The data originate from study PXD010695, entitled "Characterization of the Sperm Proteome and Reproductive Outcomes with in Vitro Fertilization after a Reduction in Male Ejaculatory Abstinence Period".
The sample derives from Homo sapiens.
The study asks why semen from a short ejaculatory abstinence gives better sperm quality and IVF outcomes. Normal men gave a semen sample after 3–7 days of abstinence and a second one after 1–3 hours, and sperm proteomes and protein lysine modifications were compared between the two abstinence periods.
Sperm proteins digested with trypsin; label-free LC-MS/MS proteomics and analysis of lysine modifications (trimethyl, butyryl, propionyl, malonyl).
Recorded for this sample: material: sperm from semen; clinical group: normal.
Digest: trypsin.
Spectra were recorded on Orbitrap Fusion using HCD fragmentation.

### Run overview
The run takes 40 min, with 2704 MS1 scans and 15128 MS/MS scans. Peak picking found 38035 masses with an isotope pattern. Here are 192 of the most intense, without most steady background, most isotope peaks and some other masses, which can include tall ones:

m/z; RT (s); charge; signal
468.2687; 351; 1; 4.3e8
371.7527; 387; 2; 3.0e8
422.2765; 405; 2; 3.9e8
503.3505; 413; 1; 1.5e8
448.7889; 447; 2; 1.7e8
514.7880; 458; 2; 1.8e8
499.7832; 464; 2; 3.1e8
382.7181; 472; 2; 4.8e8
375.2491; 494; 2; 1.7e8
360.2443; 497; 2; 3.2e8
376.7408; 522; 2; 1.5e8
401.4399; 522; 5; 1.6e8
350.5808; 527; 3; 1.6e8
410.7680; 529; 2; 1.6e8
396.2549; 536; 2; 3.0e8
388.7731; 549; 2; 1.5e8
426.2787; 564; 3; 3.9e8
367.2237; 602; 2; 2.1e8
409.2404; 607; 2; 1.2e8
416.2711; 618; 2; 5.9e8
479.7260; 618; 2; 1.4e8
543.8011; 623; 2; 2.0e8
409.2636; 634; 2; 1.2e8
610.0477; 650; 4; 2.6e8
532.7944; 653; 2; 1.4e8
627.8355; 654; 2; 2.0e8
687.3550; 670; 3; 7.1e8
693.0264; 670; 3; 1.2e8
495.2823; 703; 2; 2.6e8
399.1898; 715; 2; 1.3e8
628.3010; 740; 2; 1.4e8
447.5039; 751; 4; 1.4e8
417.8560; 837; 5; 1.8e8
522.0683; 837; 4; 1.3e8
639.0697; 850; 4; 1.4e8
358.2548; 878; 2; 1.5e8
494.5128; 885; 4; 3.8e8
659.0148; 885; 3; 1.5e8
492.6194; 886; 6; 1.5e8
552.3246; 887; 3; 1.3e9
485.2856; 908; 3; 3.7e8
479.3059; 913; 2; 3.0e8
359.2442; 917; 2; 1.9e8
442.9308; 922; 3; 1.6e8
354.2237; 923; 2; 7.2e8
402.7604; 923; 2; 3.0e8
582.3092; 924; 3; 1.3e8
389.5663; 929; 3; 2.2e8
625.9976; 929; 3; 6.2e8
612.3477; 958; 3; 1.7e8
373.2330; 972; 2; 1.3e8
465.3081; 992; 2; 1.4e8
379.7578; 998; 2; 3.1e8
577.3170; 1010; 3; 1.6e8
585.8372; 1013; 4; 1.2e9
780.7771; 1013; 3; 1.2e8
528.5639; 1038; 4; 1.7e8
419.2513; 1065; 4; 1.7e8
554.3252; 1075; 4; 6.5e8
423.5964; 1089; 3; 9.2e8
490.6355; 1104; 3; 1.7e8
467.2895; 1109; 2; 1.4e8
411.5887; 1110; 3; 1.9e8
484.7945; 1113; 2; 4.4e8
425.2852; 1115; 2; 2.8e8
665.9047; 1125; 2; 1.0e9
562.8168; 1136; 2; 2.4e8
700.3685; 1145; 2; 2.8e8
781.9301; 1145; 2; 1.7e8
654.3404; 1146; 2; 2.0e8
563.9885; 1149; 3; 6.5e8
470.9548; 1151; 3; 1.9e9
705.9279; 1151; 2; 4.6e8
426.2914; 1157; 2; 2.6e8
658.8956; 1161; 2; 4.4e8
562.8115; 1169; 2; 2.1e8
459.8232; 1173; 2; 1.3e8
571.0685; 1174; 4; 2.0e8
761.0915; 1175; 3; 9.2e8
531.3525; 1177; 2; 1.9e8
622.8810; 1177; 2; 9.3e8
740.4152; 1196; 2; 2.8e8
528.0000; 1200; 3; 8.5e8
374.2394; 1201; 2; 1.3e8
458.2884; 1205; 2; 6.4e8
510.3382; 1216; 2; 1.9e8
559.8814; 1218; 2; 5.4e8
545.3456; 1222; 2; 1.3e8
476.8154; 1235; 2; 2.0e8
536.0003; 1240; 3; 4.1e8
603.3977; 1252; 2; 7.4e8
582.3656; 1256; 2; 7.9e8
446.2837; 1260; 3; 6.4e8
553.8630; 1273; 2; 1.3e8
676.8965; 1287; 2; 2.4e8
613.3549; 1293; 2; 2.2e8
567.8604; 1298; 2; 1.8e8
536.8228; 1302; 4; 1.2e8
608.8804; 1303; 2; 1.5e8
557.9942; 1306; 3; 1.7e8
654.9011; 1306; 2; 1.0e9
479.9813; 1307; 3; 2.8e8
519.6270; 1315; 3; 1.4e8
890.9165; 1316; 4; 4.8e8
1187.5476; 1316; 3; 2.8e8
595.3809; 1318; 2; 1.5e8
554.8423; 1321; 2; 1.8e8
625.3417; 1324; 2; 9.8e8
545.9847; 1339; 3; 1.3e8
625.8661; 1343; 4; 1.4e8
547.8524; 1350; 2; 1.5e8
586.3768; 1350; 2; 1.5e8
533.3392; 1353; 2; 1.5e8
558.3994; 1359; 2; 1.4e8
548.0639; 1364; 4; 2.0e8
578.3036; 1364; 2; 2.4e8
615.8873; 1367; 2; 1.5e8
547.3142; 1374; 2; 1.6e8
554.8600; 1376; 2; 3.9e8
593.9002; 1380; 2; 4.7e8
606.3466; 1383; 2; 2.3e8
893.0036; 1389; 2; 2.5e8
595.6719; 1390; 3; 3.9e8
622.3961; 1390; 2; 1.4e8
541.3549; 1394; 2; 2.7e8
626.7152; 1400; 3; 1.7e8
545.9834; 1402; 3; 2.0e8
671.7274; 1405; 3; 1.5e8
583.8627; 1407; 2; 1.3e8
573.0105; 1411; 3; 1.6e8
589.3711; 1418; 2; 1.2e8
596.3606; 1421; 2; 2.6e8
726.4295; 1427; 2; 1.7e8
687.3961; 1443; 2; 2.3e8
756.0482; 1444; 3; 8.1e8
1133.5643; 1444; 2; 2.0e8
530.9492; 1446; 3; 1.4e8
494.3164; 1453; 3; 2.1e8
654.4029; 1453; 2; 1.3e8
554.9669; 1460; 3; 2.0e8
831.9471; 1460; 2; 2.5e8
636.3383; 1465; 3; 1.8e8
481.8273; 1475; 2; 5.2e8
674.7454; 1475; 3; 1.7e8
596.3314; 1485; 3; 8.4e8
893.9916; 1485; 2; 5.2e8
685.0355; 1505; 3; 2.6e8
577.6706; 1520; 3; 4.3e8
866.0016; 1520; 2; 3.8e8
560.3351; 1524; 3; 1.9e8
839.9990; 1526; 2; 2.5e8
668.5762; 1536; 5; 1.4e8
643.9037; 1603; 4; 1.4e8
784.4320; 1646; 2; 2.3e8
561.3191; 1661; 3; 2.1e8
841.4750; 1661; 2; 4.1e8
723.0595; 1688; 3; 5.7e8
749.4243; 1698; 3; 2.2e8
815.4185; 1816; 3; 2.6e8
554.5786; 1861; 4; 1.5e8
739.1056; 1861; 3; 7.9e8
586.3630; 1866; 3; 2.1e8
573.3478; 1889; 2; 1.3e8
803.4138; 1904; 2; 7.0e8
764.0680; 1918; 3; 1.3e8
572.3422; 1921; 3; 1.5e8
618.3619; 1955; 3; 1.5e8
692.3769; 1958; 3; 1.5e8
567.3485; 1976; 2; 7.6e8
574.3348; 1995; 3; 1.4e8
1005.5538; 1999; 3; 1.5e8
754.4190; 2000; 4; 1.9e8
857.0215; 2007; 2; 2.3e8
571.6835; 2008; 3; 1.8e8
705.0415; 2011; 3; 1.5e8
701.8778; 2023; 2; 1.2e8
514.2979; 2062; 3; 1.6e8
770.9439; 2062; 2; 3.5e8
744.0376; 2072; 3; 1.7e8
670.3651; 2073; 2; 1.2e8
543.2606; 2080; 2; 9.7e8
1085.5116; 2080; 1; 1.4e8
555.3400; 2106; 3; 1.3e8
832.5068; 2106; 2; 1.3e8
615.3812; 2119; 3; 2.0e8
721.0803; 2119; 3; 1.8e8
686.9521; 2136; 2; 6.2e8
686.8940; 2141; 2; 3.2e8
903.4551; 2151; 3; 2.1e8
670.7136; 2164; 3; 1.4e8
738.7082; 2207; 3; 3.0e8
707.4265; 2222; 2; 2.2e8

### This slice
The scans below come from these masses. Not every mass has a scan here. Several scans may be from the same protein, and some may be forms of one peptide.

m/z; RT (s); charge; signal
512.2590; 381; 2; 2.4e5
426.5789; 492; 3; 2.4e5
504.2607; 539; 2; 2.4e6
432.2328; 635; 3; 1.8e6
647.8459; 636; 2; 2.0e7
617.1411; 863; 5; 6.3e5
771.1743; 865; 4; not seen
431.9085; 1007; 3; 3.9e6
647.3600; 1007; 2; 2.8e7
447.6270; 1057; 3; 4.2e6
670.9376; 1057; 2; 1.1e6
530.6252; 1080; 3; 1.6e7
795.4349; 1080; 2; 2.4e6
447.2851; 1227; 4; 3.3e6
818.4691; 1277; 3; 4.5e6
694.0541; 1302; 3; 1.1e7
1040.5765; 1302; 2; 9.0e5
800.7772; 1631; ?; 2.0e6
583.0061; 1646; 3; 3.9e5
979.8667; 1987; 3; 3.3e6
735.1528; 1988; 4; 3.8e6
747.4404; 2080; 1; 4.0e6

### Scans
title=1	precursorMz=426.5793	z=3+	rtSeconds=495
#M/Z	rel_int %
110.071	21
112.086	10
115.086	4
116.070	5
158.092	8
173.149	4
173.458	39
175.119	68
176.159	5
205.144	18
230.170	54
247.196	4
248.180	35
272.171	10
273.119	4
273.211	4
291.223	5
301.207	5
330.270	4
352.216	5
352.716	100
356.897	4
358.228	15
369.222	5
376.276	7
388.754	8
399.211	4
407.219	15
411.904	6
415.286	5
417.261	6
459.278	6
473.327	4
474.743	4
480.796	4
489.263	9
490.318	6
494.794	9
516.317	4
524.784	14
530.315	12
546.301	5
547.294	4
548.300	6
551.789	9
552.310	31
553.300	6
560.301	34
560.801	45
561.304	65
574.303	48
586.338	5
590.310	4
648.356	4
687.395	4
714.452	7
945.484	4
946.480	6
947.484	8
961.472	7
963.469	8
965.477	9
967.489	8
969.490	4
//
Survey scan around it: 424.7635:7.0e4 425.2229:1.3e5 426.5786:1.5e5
Peak assignments: 112.086 is imm R-NH3, 158.092 is y1-NH3, 175.119 is y1, 230.170 is intact tag, 273.119 is y2-NH3, 273.211 is a1, 301.207 is b1, 352.716 is y4^2, 358.228 is b2, 459.278 is b3, 489.263 is y7^2, 494.794 is b6^2, 530.315 is DGK(tmt) internal, 552.310 is b7^2, 574.303 is b4, 687.395 is y4-NH3
Ranked matches:
- (tmt)-AGTDGK(tmt)DR (good, 95%)
Source protein: ATP-dependent RNA helicase DHX15 (DHX15, O43143)

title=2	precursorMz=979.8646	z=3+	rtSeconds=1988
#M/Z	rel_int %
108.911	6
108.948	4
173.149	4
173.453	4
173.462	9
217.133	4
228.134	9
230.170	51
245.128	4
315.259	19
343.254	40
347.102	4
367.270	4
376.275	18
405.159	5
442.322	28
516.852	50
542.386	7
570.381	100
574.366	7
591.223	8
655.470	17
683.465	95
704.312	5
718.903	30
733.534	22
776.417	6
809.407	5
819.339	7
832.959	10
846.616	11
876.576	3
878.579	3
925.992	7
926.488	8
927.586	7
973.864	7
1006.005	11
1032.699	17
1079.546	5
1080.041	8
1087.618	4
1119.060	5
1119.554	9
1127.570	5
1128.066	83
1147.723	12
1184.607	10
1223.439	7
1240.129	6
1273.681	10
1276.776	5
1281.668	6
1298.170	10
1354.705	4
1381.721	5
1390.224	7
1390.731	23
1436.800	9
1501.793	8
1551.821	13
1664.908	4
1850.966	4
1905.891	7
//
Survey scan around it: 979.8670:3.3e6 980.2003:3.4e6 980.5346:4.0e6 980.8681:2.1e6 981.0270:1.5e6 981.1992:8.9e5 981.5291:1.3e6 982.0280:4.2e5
Peak assignments: 217.133 is PF-CO internal, 228.134 is VQ internal, 230.170 is intact tag, 245.128 is PF internal, 315.259 is a1, 343.254 is b1, 347.102 is C(cam)GE internal, 367.270 is y2^2, 376.275 is y1, 405.159 is PFC(cam) internal, 442.322 is b2, 516.852 is y4^2, 542.386 is a3, 570.381 is b3, 574.366 is y5^2, 591.223 is PFC(cam)GE internal, 655.470 is a4, 683.465 is b4, 704.312 is PFC(cam)GEI internal, 718.903 is y7^2, 733.534 is y2, 776.417 is y8^2, 832.959 is y9^2, 846.616 is y3, 925.992 is y11^2, 926.488 is y11^2 isotope, 927.586 is b6, 973.864 is p-H2O^3, 1006.005 is y12^2, 1032.699 is y4, 1079.546 is y13^2, 1080.041 is y13^2 isotope, 1087.618 is b7, 1119.060 is y14-H2O^2, 1119.554 is y14-NH3^2, 1128.066 is y14^2, 1147.723 is y5, 1184.607 is y15^2, 1240.129 is y16-NH3^2, 1273.681 is b9, 1276.776 is y6, 1281.668 is b17^2, 1298.170 is y17^2, 1436.800 is y7, 1501.793 is b11, 1551.821 is y8, 1664.908 is y9, 1850.966 is y11, 1905.891 is b14
Ranked matches:
- (tmt)-IVQIPFC(cam)GEIDC(cam)EDWIK(tmt)K(tmt) (firm, 99%)
Source protein: Bifunctional glutamate/proline--tRNA ligase (EPRS1, P07814)

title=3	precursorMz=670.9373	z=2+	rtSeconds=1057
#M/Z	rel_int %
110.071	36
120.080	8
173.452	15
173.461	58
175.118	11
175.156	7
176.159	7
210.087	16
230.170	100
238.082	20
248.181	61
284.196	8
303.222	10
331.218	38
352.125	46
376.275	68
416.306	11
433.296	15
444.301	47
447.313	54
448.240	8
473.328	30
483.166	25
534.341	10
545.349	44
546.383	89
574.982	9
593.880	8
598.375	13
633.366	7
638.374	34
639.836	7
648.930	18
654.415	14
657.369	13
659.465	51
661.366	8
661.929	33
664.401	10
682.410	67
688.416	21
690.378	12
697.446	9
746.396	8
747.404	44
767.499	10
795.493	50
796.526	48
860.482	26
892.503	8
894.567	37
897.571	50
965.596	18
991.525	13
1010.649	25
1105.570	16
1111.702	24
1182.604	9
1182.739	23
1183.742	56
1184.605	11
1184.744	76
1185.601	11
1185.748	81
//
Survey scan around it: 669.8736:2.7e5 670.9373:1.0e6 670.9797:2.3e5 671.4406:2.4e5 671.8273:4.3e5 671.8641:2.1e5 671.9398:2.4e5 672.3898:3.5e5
Peak assignments: 110.071 is imm H, 230.170 is intact tag, 284.196 is IVA internal, 303.222 is a1, 331.218 is b1, 376.275 is y1, 416.306 is a2, 444.301 is b2, 447.313 is y2, 545.349 is b3, 546.383 is y3, 654.415 is a4, 659.465 is y4, 661.929 is p-H2O^2, 664.401 is b4-H2O, 682.410 is b4, 767.499 is a5, 795.493 is b5, 796.526 is y5, 894.567 is b6, 897.571 is y6, 965.596 is b7, 1010.649 is y7
Ranked matches:
- (tmt)-TITHIVAK(tmt) (firm, 99%)
Source protein: Testicular spindle-associated protein SHCBP1L (SHCBP1L, Q9BZQ2)

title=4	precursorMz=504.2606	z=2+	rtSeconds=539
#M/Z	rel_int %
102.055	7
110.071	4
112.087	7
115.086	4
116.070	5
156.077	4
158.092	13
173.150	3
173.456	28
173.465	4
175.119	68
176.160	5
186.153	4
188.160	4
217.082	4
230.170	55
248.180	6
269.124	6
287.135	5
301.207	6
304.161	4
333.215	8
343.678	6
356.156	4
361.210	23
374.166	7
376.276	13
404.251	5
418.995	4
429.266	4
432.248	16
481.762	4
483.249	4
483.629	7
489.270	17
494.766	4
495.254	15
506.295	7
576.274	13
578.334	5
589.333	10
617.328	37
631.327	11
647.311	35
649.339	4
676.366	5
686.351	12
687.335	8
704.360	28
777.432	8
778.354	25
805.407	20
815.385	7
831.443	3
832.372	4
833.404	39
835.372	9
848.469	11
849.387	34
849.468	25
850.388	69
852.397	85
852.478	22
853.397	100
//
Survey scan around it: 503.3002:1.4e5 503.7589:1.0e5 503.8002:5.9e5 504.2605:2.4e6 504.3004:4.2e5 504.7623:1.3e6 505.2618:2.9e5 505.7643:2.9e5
Peak assignments: 102.055 is imm E, 112.087 is imm R-NH3, 158.092 is y1-NH3, 175.119 is y1, 230.170 is intact tag, 287.135 is y2-NH3, 304.161 is y2, 333.215 is a1, 361.210 is b1, 374.166 is y3-NH3, 404.251 is a2, 432.248 is b2, 489.270 is b3, 495.254 is p-H2O^2, 576.274 is y5, 589.333 is a4, 617.328 is b4, 647.311 is y6, 676.366 is a5, 686.351 is b5-H2O, 687.335 is b5-NH3, 704.360 is b5, 805.407 is a6, 815.385 is b6-H2O, 833.404 is b6
Ranked matches:
- (tmt)-MAGQSER (firm, 99%)
Source protein: Testis-specific expressed protein 55 (TEX55, Q96M34)

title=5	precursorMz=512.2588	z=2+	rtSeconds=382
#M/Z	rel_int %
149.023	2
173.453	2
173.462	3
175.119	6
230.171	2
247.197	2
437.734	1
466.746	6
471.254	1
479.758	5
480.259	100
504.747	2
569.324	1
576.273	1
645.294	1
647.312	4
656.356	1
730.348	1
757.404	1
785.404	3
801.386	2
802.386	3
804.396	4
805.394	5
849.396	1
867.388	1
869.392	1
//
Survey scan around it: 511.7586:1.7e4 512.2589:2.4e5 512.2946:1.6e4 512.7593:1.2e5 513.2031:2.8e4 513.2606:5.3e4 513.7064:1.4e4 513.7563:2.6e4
Against scan 4, this peptide measures about 16.00 Da heavier. Shared peaks include scan 4's y1, y5 and y6. Shifted by that mass: that scan's b6 to 849.396.
Peak assignments: 175.119 is y1, 230.171 is intact tag, 480.259 is p-CH4SO^2, 569.324 is b4-CH4SO, 576.273 is y5, 647.312 is y6, 656.356 is b5-CH4SO, 785.404 is b6-CH4SO, 849.396 is b6
Ranked matches:
- (tmt)-M(ox)AGQSER (good, 85%)
- (tmt)-M(ox)ATGQDR (speculative, 5%)
Another sequence also explains some of the peaks.
Source protein: Testis-specific expressed protein 55 (TEX55, Q96M34)

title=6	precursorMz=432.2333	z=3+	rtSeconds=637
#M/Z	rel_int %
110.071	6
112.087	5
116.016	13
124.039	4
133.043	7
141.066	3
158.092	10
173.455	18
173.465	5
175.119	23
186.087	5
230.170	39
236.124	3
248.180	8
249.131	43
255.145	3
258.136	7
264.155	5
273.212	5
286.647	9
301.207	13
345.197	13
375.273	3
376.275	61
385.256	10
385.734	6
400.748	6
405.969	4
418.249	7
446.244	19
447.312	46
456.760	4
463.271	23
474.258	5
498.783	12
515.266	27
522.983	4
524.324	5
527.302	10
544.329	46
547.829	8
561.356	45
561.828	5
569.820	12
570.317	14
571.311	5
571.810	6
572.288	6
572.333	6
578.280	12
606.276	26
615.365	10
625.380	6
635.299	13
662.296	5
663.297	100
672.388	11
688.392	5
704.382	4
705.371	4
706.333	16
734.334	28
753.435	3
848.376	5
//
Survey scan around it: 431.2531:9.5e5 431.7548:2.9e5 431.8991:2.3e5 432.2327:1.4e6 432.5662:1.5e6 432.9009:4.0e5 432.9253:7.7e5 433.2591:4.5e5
Peak assignments: 133.043 is imm C(cam), 158.092 is AN-CO internal, 186.087 is AN internal, 230.170 is intact tag, 345.197 is b1, 376.275 is y1, 418.249 is a2, 446.244 is b2, 447.312 is y2, 544.329 is y3-NH3, 561.356 is y3, 578.280 is a3, 606.276 is b3, 615.365 is y4-NH3, 635.299 is a4, 663.297 is b4, 672.388 is y5-NH3, 734.334 is b5, 848.376 is b6
Ranked matches:
- (tmt)-DTC(cam)GANAK(tmt) (firm, 99%)
Source protein: Barrier-to-autointegration factor (BANF1, O75531)

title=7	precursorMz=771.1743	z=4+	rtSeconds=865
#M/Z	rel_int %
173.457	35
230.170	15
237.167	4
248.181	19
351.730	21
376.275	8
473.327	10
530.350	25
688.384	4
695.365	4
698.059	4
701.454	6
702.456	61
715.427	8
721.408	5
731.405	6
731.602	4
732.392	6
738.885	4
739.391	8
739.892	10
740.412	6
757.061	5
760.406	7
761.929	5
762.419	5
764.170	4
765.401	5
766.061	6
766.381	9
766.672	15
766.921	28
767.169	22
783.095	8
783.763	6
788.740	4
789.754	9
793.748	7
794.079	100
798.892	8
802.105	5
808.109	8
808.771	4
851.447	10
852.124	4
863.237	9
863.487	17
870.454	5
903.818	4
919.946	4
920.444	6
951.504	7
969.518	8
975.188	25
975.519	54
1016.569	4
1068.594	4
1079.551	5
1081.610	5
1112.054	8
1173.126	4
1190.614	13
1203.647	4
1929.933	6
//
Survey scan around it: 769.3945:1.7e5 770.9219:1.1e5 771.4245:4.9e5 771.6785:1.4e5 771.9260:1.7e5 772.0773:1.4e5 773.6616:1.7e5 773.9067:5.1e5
Peak assignments: 230.170 is intact tag, 237.167 is y2^2, 351.730 is b2^2, 376.275 is y1, 473.327 is y2, 530.350 is y3, 702.456 is b2, 715.427 is y5, 766.672 is p-H2O^4, 766.921 is p-NH3^4, 767.169 is p-NH3^4 isotope, 789.754 is b18^3, 794.079 is y21^3, 798.892 is y16^2, 851.447 is b20^3, 870.454 is b21^3, 919.946 is y18^2, 920.444 is y18^2 isotope, 1190.614 is y21^2
Ranked matches:
- (tmt)-K(tmt)DPSK(tmt)NQGGGLSSSGAGEGQGPK(tmt), carrying a sodium ion in place of a proton (+21.982 Da) at an undetermined site (tentative, 40%)
Source protein: Bifunctional glutamate/proline--tRNA ligase (EPRS1, P07814), if the peptide is right

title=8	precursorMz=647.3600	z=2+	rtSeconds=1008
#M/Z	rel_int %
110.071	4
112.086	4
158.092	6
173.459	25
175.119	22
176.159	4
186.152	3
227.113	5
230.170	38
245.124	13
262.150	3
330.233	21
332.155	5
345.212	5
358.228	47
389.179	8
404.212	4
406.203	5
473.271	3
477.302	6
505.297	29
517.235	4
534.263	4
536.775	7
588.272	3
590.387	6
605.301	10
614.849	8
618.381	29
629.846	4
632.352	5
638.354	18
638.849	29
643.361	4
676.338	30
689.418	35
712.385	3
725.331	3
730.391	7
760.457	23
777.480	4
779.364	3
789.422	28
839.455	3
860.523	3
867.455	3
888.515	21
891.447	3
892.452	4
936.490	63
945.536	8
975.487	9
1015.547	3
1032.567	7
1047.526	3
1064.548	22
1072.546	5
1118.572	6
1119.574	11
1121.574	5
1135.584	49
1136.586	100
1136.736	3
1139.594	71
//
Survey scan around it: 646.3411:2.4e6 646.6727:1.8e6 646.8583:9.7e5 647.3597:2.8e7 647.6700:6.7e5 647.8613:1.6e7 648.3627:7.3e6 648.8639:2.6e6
Peak assignments: 112.086 is imm R-NH3, 158.092 is y1-NH3, 175.119 is y1, 230.170 is intact tag, 245.124 is y2-NH3, 262.150 is y2, 330.233 is a1, 332.155 is y3-NH3, 358.228 is b1, 389.179 is y4-NH3, 406.203 is y4, 477.302 is a2, 505.297 is b2, 517.235 is y5-NH3, 534.263 is y5, 588.272 is y6-NH3, 590.387 is a3, 605.301 is y6, 618.381 is b3, 638.354 is p-H2O^2, 638.849 is p-NH3^2, 676.338 is y7, 689.418 is b4, 760.457 is b5, 789.422 is y8, 860.523 is a6, 888.515 is b6, 936.490 is y9, 945.536 is b7, 1015.547 is b8-NH3, 1032.567 is b8
Ranked matches:
- (tmt)-QFIAAQGSSR (firm, 99%)
Source protein: Bifunctional glutamate/proline--tRNA ligase (EPRS1, P07814)
Probable co-eluting peptide: (tmt)-NDIASHPPVEGSYAPR (3+), giving 643.361 is b4, 730.391 is b5, 779.364 is y7, 867.455 is b6, 975.487 is y9, 1072.546 is y10

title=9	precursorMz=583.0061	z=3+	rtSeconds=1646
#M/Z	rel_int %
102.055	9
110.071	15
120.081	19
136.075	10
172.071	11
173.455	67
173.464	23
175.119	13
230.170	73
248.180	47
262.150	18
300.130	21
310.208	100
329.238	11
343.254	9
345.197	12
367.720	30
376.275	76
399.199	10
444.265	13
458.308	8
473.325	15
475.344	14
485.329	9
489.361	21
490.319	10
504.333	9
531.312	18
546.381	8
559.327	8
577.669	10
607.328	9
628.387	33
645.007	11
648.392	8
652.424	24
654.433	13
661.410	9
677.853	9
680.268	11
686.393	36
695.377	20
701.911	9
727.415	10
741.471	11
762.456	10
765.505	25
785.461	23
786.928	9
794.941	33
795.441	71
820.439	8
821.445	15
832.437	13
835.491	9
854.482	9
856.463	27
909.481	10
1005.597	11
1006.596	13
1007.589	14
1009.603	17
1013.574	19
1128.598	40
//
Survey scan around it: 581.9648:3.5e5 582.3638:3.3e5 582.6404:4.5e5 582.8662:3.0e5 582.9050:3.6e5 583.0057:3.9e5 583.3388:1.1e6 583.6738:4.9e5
Peak assignments: 102.055 is imm E, 230.170 is intact tag, 310.208 is y3^2, 345.197 is b1, 367.720 is y4^2, 376.275 is y1, 444.265 is b2, 531.312 is y7^2, 677.853 is b10-NH3^2, 686.393 is b4, 701.911 is y10^2, 785.461 is b5, 832.437 is y5-NH3, 1013.574 is b7, 1128.598 is b8
Ranked matches:
- (tmt)-DVLEVLDDSRK(tmt) (firm, 99%)
Source protein: Epidermal growth factor receptor kinase substrate 8-like protein 1 (EPS8L1, Q8TE68)

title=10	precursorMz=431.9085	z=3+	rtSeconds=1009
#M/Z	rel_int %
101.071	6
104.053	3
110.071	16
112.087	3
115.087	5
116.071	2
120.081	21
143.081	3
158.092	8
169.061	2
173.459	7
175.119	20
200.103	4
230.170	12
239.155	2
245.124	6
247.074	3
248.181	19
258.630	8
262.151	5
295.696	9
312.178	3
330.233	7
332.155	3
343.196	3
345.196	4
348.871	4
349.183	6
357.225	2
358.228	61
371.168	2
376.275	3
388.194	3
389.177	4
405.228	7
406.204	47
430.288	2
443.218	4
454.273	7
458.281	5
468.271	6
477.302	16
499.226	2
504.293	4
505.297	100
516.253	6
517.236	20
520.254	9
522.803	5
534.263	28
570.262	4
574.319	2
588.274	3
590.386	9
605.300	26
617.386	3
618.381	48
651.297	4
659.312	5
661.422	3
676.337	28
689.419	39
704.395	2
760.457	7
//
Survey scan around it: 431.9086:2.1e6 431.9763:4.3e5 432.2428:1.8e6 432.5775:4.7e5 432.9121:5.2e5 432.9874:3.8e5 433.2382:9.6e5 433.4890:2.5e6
Same neutral mass as scan 8, in a different charge state and at about the same time. Recurring here: that scan's b4, b5, y1, y2, y4, y5, y6 and y7.
Peak assignments: 101.071 is imm Q, 112.087 is imm R-NH3, 115.087 is AA-CO internal, 120.081 is imm F, 143.081 is AA internal, 158.092 is y1-NH3, 175.119 is y1, 200.103 is AQ internal, 230.170 is intact tag, 245.124 is y2-NH3, 258.630 is y5-H2O^2, 262.151 is y2, 330.233 is a1, 332.155 is y3-NH3, 349.183 is y3, 358.228 is b1, 388.194 is y4-H2O, 389.177 is y4-NH3, 406.204 is y4, 477.302 is a2, 505.297 is b2, 516.253 is y5-H2O, 517.236 is y5-NH3, 534.263 is y5, 588.274 is y6-NH3, 590.386 is a3, 605.300 is y6, 618.381 is b3, 659.312 is y7-NH3, 661.422 is a4, 676.337 is y7, 689.419 is b4, 760.457 is b5
Ranked matches:
- (tmt)-QFIAAQGSSR (firm, 99%)
Source protein: Bifunctional glutamate/proline--tRNA ligase (EPRS1, P07814)

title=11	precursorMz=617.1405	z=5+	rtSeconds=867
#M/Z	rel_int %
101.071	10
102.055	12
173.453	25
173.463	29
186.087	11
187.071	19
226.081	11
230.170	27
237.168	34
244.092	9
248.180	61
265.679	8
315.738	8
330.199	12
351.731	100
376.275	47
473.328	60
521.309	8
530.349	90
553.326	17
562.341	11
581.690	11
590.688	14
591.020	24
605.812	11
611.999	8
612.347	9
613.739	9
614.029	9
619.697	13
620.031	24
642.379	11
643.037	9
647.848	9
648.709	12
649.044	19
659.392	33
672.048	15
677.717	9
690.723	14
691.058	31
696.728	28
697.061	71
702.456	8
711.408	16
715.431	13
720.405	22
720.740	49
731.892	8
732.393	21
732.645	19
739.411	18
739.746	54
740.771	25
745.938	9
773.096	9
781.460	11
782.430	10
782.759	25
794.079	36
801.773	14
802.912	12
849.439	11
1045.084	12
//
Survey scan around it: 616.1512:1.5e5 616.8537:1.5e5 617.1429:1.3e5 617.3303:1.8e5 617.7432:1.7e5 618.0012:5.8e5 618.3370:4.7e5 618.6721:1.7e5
Peak assignments: 101.071 is imm Q, 186.087 is GAG internal, 230.170 is intact tag, 237.168 is y2^2, 265.679 is y3^2, 351.731 is b2^2, 376.275 is y1, 473.328 is y2, 530.349 is y3, 590.688 is b11^3, 591.020 is b11^3 isotope, 613.739 is p-NH3^5, 619.697 is b12^3, 620.031 is b12^3 isotope, 648.709 is b13^3, 649.044 is b13^3 isotope, 677.717 is b14^3, 696.728 is b15^3, 702.456 is b2, 715.431 is y5, 720.405 is b16^3, 720.740 is b16^3 isotope, 739.411 is b17^3, 794.079 is y21^3
Ranked matches:
- (tmt)-K(tmt)DPSK(tmt)NQGGGLSSSGAGEGQGPK(tmt) + a sodium ion in place of a proton (+21.982 Da) (site open) (good, 90%)
Source protein: Bifunctional glutamate/proline--tRNA ligase (EPRS1, P07814)

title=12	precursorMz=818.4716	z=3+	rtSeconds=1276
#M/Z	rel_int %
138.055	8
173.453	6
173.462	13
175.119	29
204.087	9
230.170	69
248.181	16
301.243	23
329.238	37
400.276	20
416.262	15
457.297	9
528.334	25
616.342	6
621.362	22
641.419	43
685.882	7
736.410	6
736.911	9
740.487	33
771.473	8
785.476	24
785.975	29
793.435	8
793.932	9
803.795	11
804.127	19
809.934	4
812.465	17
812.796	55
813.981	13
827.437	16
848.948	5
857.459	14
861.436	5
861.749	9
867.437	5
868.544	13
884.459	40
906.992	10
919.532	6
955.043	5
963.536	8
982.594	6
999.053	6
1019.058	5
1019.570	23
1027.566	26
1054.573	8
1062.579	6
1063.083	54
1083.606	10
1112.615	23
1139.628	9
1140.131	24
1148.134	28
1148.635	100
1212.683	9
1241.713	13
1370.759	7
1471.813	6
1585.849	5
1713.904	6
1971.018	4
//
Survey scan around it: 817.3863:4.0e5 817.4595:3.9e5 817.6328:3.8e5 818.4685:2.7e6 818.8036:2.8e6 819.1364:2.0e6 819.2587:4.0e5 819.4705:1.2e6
Peak assignments: 175.119 is y1, 230.170 is intact tag, 301.243 is a1, 329.238 is b1, 400.276 is b2, 416.262 is y3, 457.297 is b3, 528.334 is b4, 616.342 is y5, 621.362 is y9^2, 641.419 is b5, 685.882 is y10^2, 736.410 is y11^2, 736.911 is y11^2 isotope, 740.487 is b6, 785.476 is b11^2, 785.975 is b11^2 isotope, 793.435 is y12^2, 793.932 is y12^2 isotope, 812.465 is p-H2O^3, 812.796 is p-NH3^3, 813.981 is b12^2, 827.437 is y7, 848.948 is y13-NH3^2, 857.459 is y13^2, 867.437 is y8-NH3, 868.544 is b7, 884.459 is y8, 906.992 is y14^2, 919.532 is b14^2, 955.043 is b15^2, 963.536 is y15^2, 982.594 is b8, 999.053 is y16^2, 1019.058 is y17-NH3^2, 1019.570 is b16^2, 1027.566 is y17^2, 1054.573 is y18-NH3^2, 1063.083 is y18^2, 1083.606 is b17^2, 1212.683 is b10, 1241.713 is y9, 1370.759 is y10, 1471.813 is y11, 1585.849 is y12, 1713.904 is y13
Ranked matches:
- (tmt)-VAGALVQNTEK(tmt)GPNAEQLR (firm, 99%)
Source protein: Serine/threonine-protein phosphatase 6 regulatory subunit 1 (PPP6R1, Q9UPN7)

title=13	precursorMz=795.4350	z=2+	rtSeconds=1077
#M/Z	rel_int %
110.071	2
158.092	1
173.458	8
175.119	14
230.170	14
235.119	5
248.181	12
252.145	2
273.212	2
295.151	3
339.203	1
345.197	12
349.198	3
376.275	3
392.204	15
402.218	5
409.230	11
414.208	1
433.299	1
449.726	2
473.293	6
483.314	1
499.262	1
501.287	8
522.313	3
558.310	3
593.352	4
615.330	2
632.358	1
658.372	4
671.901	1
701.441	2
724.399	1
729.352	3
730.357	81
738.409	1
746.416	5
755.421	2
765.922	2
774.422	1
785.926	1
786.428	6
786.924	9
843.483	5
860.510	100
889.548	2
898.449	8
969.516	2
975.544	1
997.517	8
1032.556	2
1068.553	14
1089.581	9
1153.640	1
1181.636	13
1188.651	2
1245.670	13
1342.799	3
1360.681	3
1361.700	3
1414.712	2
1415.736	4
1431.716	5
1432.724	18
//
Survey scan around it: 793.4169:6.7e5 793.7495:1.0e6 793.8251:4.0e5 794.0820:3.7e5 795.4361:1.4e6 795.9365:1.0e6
Peak assignments: 110.071 is imm H, 158.092 is y1-NH3, 175.119 is y1, 230.170 is intact tag, 235.119 is PH internal, 295.151 is y2-NH3, 339.203 is PAVA internal, 345.197 is b1, 392.204 is y3-NH3, 402.218 is b2, 409.230 is y3, 473.293 is a3, 501.287 is b3, 522.313 is y4, 558.310 is b4, 593.352 is y5, 615.330 is b5, 730.357 is b6, 786.428 is p-H2O^2, 786.924 is p-NH3^2, 843.483 is y8-NH3, 860.510 is y8, 898.449 is b8, 969.516 is a9, 975.544 is y9, 997.517 is b9, 1032.556 is y10, 1068.553 is b10, 1089.581 is y11, 1153.640 is a11, 1181.636 is b11, 1188.651 is y12, 1245.670 is y13, 1415.736 is b13
Ranked matches:
- (tmt)-DGVGGDPAVALPHR (firm, 99%)
Source protein: Protein ERGIC-53 (LMAN1, P49257)

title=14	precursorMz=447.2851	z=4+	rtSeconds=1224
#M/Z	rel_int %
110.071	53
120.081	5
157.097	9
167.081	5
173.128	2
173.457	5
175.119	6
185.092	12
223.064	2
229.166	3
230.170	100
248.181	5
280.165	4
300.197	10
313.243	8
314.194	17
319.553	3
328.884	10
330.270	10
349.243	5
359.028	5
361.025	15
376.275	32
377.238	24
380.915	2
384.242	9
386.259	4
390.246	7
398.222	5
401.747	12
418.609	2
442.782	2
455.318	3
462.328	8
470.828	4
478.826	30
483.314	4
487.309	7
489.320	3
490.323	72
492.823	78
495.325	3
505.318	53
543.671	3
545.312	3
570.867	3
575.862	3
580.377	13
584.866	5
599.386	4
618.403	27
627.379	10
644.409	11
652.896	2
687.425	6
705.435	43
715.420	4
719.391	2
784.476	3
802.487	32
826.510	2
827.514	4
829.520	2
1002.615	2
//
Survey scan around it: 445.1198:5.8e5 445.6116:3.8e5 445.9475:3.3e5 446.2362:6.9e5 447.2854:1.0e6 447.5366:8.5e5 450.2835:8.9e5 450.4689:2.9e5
Peak assignments: 110.071 is imm H, 120.081 is imm F, 157.097 is PS-CO internal, 167.081 is PS-H2O internal, 185.092 is PS internal, 230.170 is intact tag, 314.194 is b3^2, 328.884 is b4^3, 349.243 is a1, 376.275 is y1, 377.238 is b1, 390.246 is b6^3, 401.747 is y5^2, 442.782 is p-H2O^4, 455.318 is K(tmt)P internal, 462.328 is a2, 487.309 is y2-H2O, 490.323 is b2, 492.823 is b4^2, 495.325 is HK(tmt) internal, 505.318 is y2, 575.862 is b6-H2O^2, 580.377 is y6^2, 584.866 is b6^2, 599.386 is a3, 618.403 is y3, 627.379 is b3, 687.425 is y4-H2O, 705.435 is y4, 784.476 is y5-H2O, 802.487 is y5
Ranked matches:
- (tmt)-FLHK(tmt)PSIEK(tmt) (firm, 99%)
Source protein: Fucose-1-phosphate guanylyltransferase (FPGT, O14772)

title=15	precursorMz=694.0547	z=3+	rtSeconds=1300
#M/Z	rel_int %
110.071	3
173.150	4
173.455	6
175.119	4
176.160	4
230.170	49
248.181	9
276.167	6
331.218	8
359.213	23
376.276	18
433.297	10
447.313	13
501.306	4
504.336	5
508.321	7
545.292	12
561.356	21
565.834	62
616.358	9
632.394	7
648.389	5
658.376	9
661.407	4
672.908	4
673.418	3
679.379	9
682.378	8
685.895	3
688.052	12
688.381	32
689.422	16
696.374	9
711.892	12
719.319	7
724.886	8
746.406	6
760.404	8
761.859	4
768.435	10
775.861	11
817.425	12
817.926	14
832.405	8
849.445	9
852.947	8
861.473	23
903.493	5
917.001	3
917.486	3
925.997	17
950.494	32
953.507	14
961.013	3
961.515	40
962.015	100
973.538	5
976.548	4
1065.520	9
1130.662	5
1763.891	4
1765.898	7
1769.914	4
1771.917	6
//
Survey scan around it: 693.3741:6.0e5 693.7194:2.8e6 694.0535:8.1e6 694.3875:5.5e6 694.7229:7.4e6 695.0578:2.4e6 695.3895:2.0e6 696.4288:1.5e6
Against scan 6, the neutral mass is about 785.46 Da heavier. The peaks in common include scan 6's y1, y2 and y3. Shifted by that mass: scan 6's b1 to 1130.662 (b5 here).
Peak assignments: 230.170 is intact tag, 331.218 is a1, 359.213 is b1, 376.276 is y1, 447.313 is y2, 508.321 is b4^2, 545.292 is b2, 561.356 is y3, 565.834 is b5^2, 616.358 is b6^2, 632.394 is y4, 658.376 is b3, 688.052 is p-H2O^3, 688.381 is p-NH3^3, 696.374 is b7^2, 711.892 is y9^2, 724.886 is b8^2, 760.404 is b9^2, 768.435 is y10^2, 817.425 is b10^2, 817.926 is b10^2 isotope, 849.445 is y6, 852.947 is b11^2, 861.473 is y11^2, 950.494 is y7, 1065.520 is y8, 1130.662 is b5
Ranked matches:
- (tmt)-EWLK(tmt)DTC(cam)GANAK(tmt) (firm, 99%)
Source protein: Barrier-to-autointegration factor (BANF1, O75531)

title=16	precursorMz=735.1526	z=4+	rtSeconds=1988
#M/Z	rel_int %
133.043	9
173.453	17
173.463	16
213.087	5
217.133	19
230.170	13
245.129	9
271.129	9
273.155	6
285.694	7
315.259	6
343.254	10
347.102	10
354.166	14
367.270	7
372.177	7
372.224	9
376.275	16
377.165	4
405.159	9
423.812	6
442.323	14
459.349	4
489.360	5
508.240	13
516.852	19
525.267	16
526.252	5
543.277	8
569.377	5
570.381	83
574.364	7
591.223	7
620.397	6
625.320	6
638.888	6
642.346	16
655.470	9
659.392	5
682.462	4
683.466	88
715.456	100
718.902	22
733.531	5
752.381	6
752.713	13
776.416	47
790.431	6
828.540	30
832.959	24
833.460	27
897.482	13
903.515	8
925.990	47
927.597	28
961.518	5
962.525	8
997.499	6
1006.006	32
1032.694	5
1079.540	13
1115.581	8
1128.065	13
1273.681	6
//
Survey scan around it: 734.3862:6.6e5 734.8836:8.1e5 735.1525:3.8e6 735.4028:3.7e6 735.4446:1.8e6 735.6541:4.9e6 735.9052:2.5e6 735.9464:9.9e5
Same neutral mass as scan 2, at another charge and at about the same time. Shared peaks include that scan's y5^2, y7^2, y8^2, y9^2, y11^2, y12^2, y13^2 and y14^2.
Peak assignments: 133.043 is imm C(cam), 217.133 is PF-CO internal, 230.170 is intact tag, 245.129 is PF internal, 315.259 is a1, 343.254 is b1, 347.102 is C(cam)GE internal, 367.270 is y2^2, 376.275 is y1, 405.159 is PFC(cam) internal, 423.812 is y3^2, 442.323 is b2, 516.852 is y4^2, 570.381 is b3, 574.364 is y5^2, 591.223 is PFC(cam)GE internal, 638.888 is y6^2, 655.470 is a4, 683.466 is b4, 718.902 is y7^2, 733.531 is y2, 752.381 is y14^3, 752.713 is y14^3 isotope, 776.416 is y8^2, 832.959 is y9^2, 833.460 is y9^2 isotope, 897.482 is y10^2, 925.990 is y11^2, 997.499 is y12-NH3^2, 1006.006 is y12^2, 1032.694 is y4, 1079.540 is y13^2, 1128.065 is y14^2, 1273.681 is b9
Ranked matches:
- (tmt)-IVQIPFC(cam)GEIDC(cam)EDWIK(tmt)K(tmt) (firm, 99%)
Source protein: Bifunctional glutamate/proline--tRNA ligase (EPRS1, P07814)

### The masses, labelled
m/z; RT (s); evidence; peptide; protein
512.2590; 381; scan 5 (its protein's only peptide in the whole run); (tmt)-M(ox)AGQSER; TEX55 (rests on one peptide)
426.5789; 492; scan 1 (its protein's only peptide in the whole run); (tmt)-AGTDGK(tmt)DR; DHX15 (rests on one peptide)
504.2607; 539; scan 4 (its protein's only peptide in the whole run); (tmt)-MAGQSER; TEX55 (rests on one peptide)
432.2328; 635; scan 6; (tmt)-DTC(cam)GANAK(tmt); BANF1
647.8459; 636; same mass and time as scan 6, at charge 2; (tmt)-DTC(cam)GANAK(tmt); BANF1
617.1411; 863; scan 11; (tmt)-K(tmt)DPSK(tmt)NQGGGLSSSGAGEGQGPK(tmt), carrying a sodium ion in place of a proton (+21.982 Da) at an undetermined site; EPRS1
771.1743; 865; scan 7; (tmt)-K(tmt)DPSK(tmt)NQGGGLSSSGAGEGQGPK(tmt) plus a sodium ion in place of a proton (+21.982 Da), site not determined (only a guess); EPRS1, if the peptide is right
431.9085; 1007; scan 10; (tmt)-QFIAAQGSSR; EPRS1
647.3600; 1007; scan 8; (tmt)-QFIAAQGSSR; EPRS1
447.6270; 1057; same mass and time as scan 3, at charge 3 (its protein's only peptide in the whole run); (tmt)-TITHIVAK(tmt); SHCBP1L (rests on one peptide)
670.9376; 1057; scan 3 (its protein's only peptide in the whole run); (tmt)-TITHIVAK(tmt); SHCBP1L (rests on one peptide)
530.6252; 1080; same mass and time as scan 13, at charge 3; (tmt)-DGVGGDPAVALPHR; LMAN1
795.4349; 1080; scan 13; (tmt)-DGVGGDPAVALPHR; LMAN1
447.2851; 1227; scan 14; (tmt)-FLHK(tmt)PSIEK(tmt); FPGT
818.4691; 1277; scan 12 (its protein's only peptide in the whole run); (tmt)-VAGALVQNTEK(tmt)GPNAEQLR; PPP6R1 (rests on one peptide)
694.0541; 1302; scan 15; (tmt)-EWLK(tmt)DTC(cam)GANAK(tmt); BANF1
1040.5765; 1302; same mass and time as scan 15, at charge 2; (tmt)-EWLK(tmt)DTC(cam)GANAK(tmt); BANF1
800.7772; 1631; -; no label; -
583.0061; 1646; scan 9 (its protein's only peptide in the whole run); (tmt)-DVLEVLDDSRK(tmt); EPS8L1 (rests on one peptide)
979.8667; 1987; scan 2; (tmt)-IVQIPFC(cam)GEIDC(cam)EDWIK(tmt)K(tmt); EPRS1
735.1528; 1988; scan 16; (tmt)-IVQIPFC(cam)GEIDC(cam)EDWIK(tmt)K(tmt); EPRS1
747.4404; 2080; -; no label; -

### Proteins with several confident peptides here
- Scans 2, 8, 10, 11 and 16: 3 peptides of Bifunctional glutamate/proline--tRNA ligase (EPRS1, P07814). These scans cover residues 473-482, 987-1009 and 1442-1459 of its 1512 residues. Scan 7 may belong here too.
- Scans 6 and 15: 2 peptides of Barrier-to-autointegration factor (BANF1, O75531). These scans cover residues 61-72 of its 89 residues.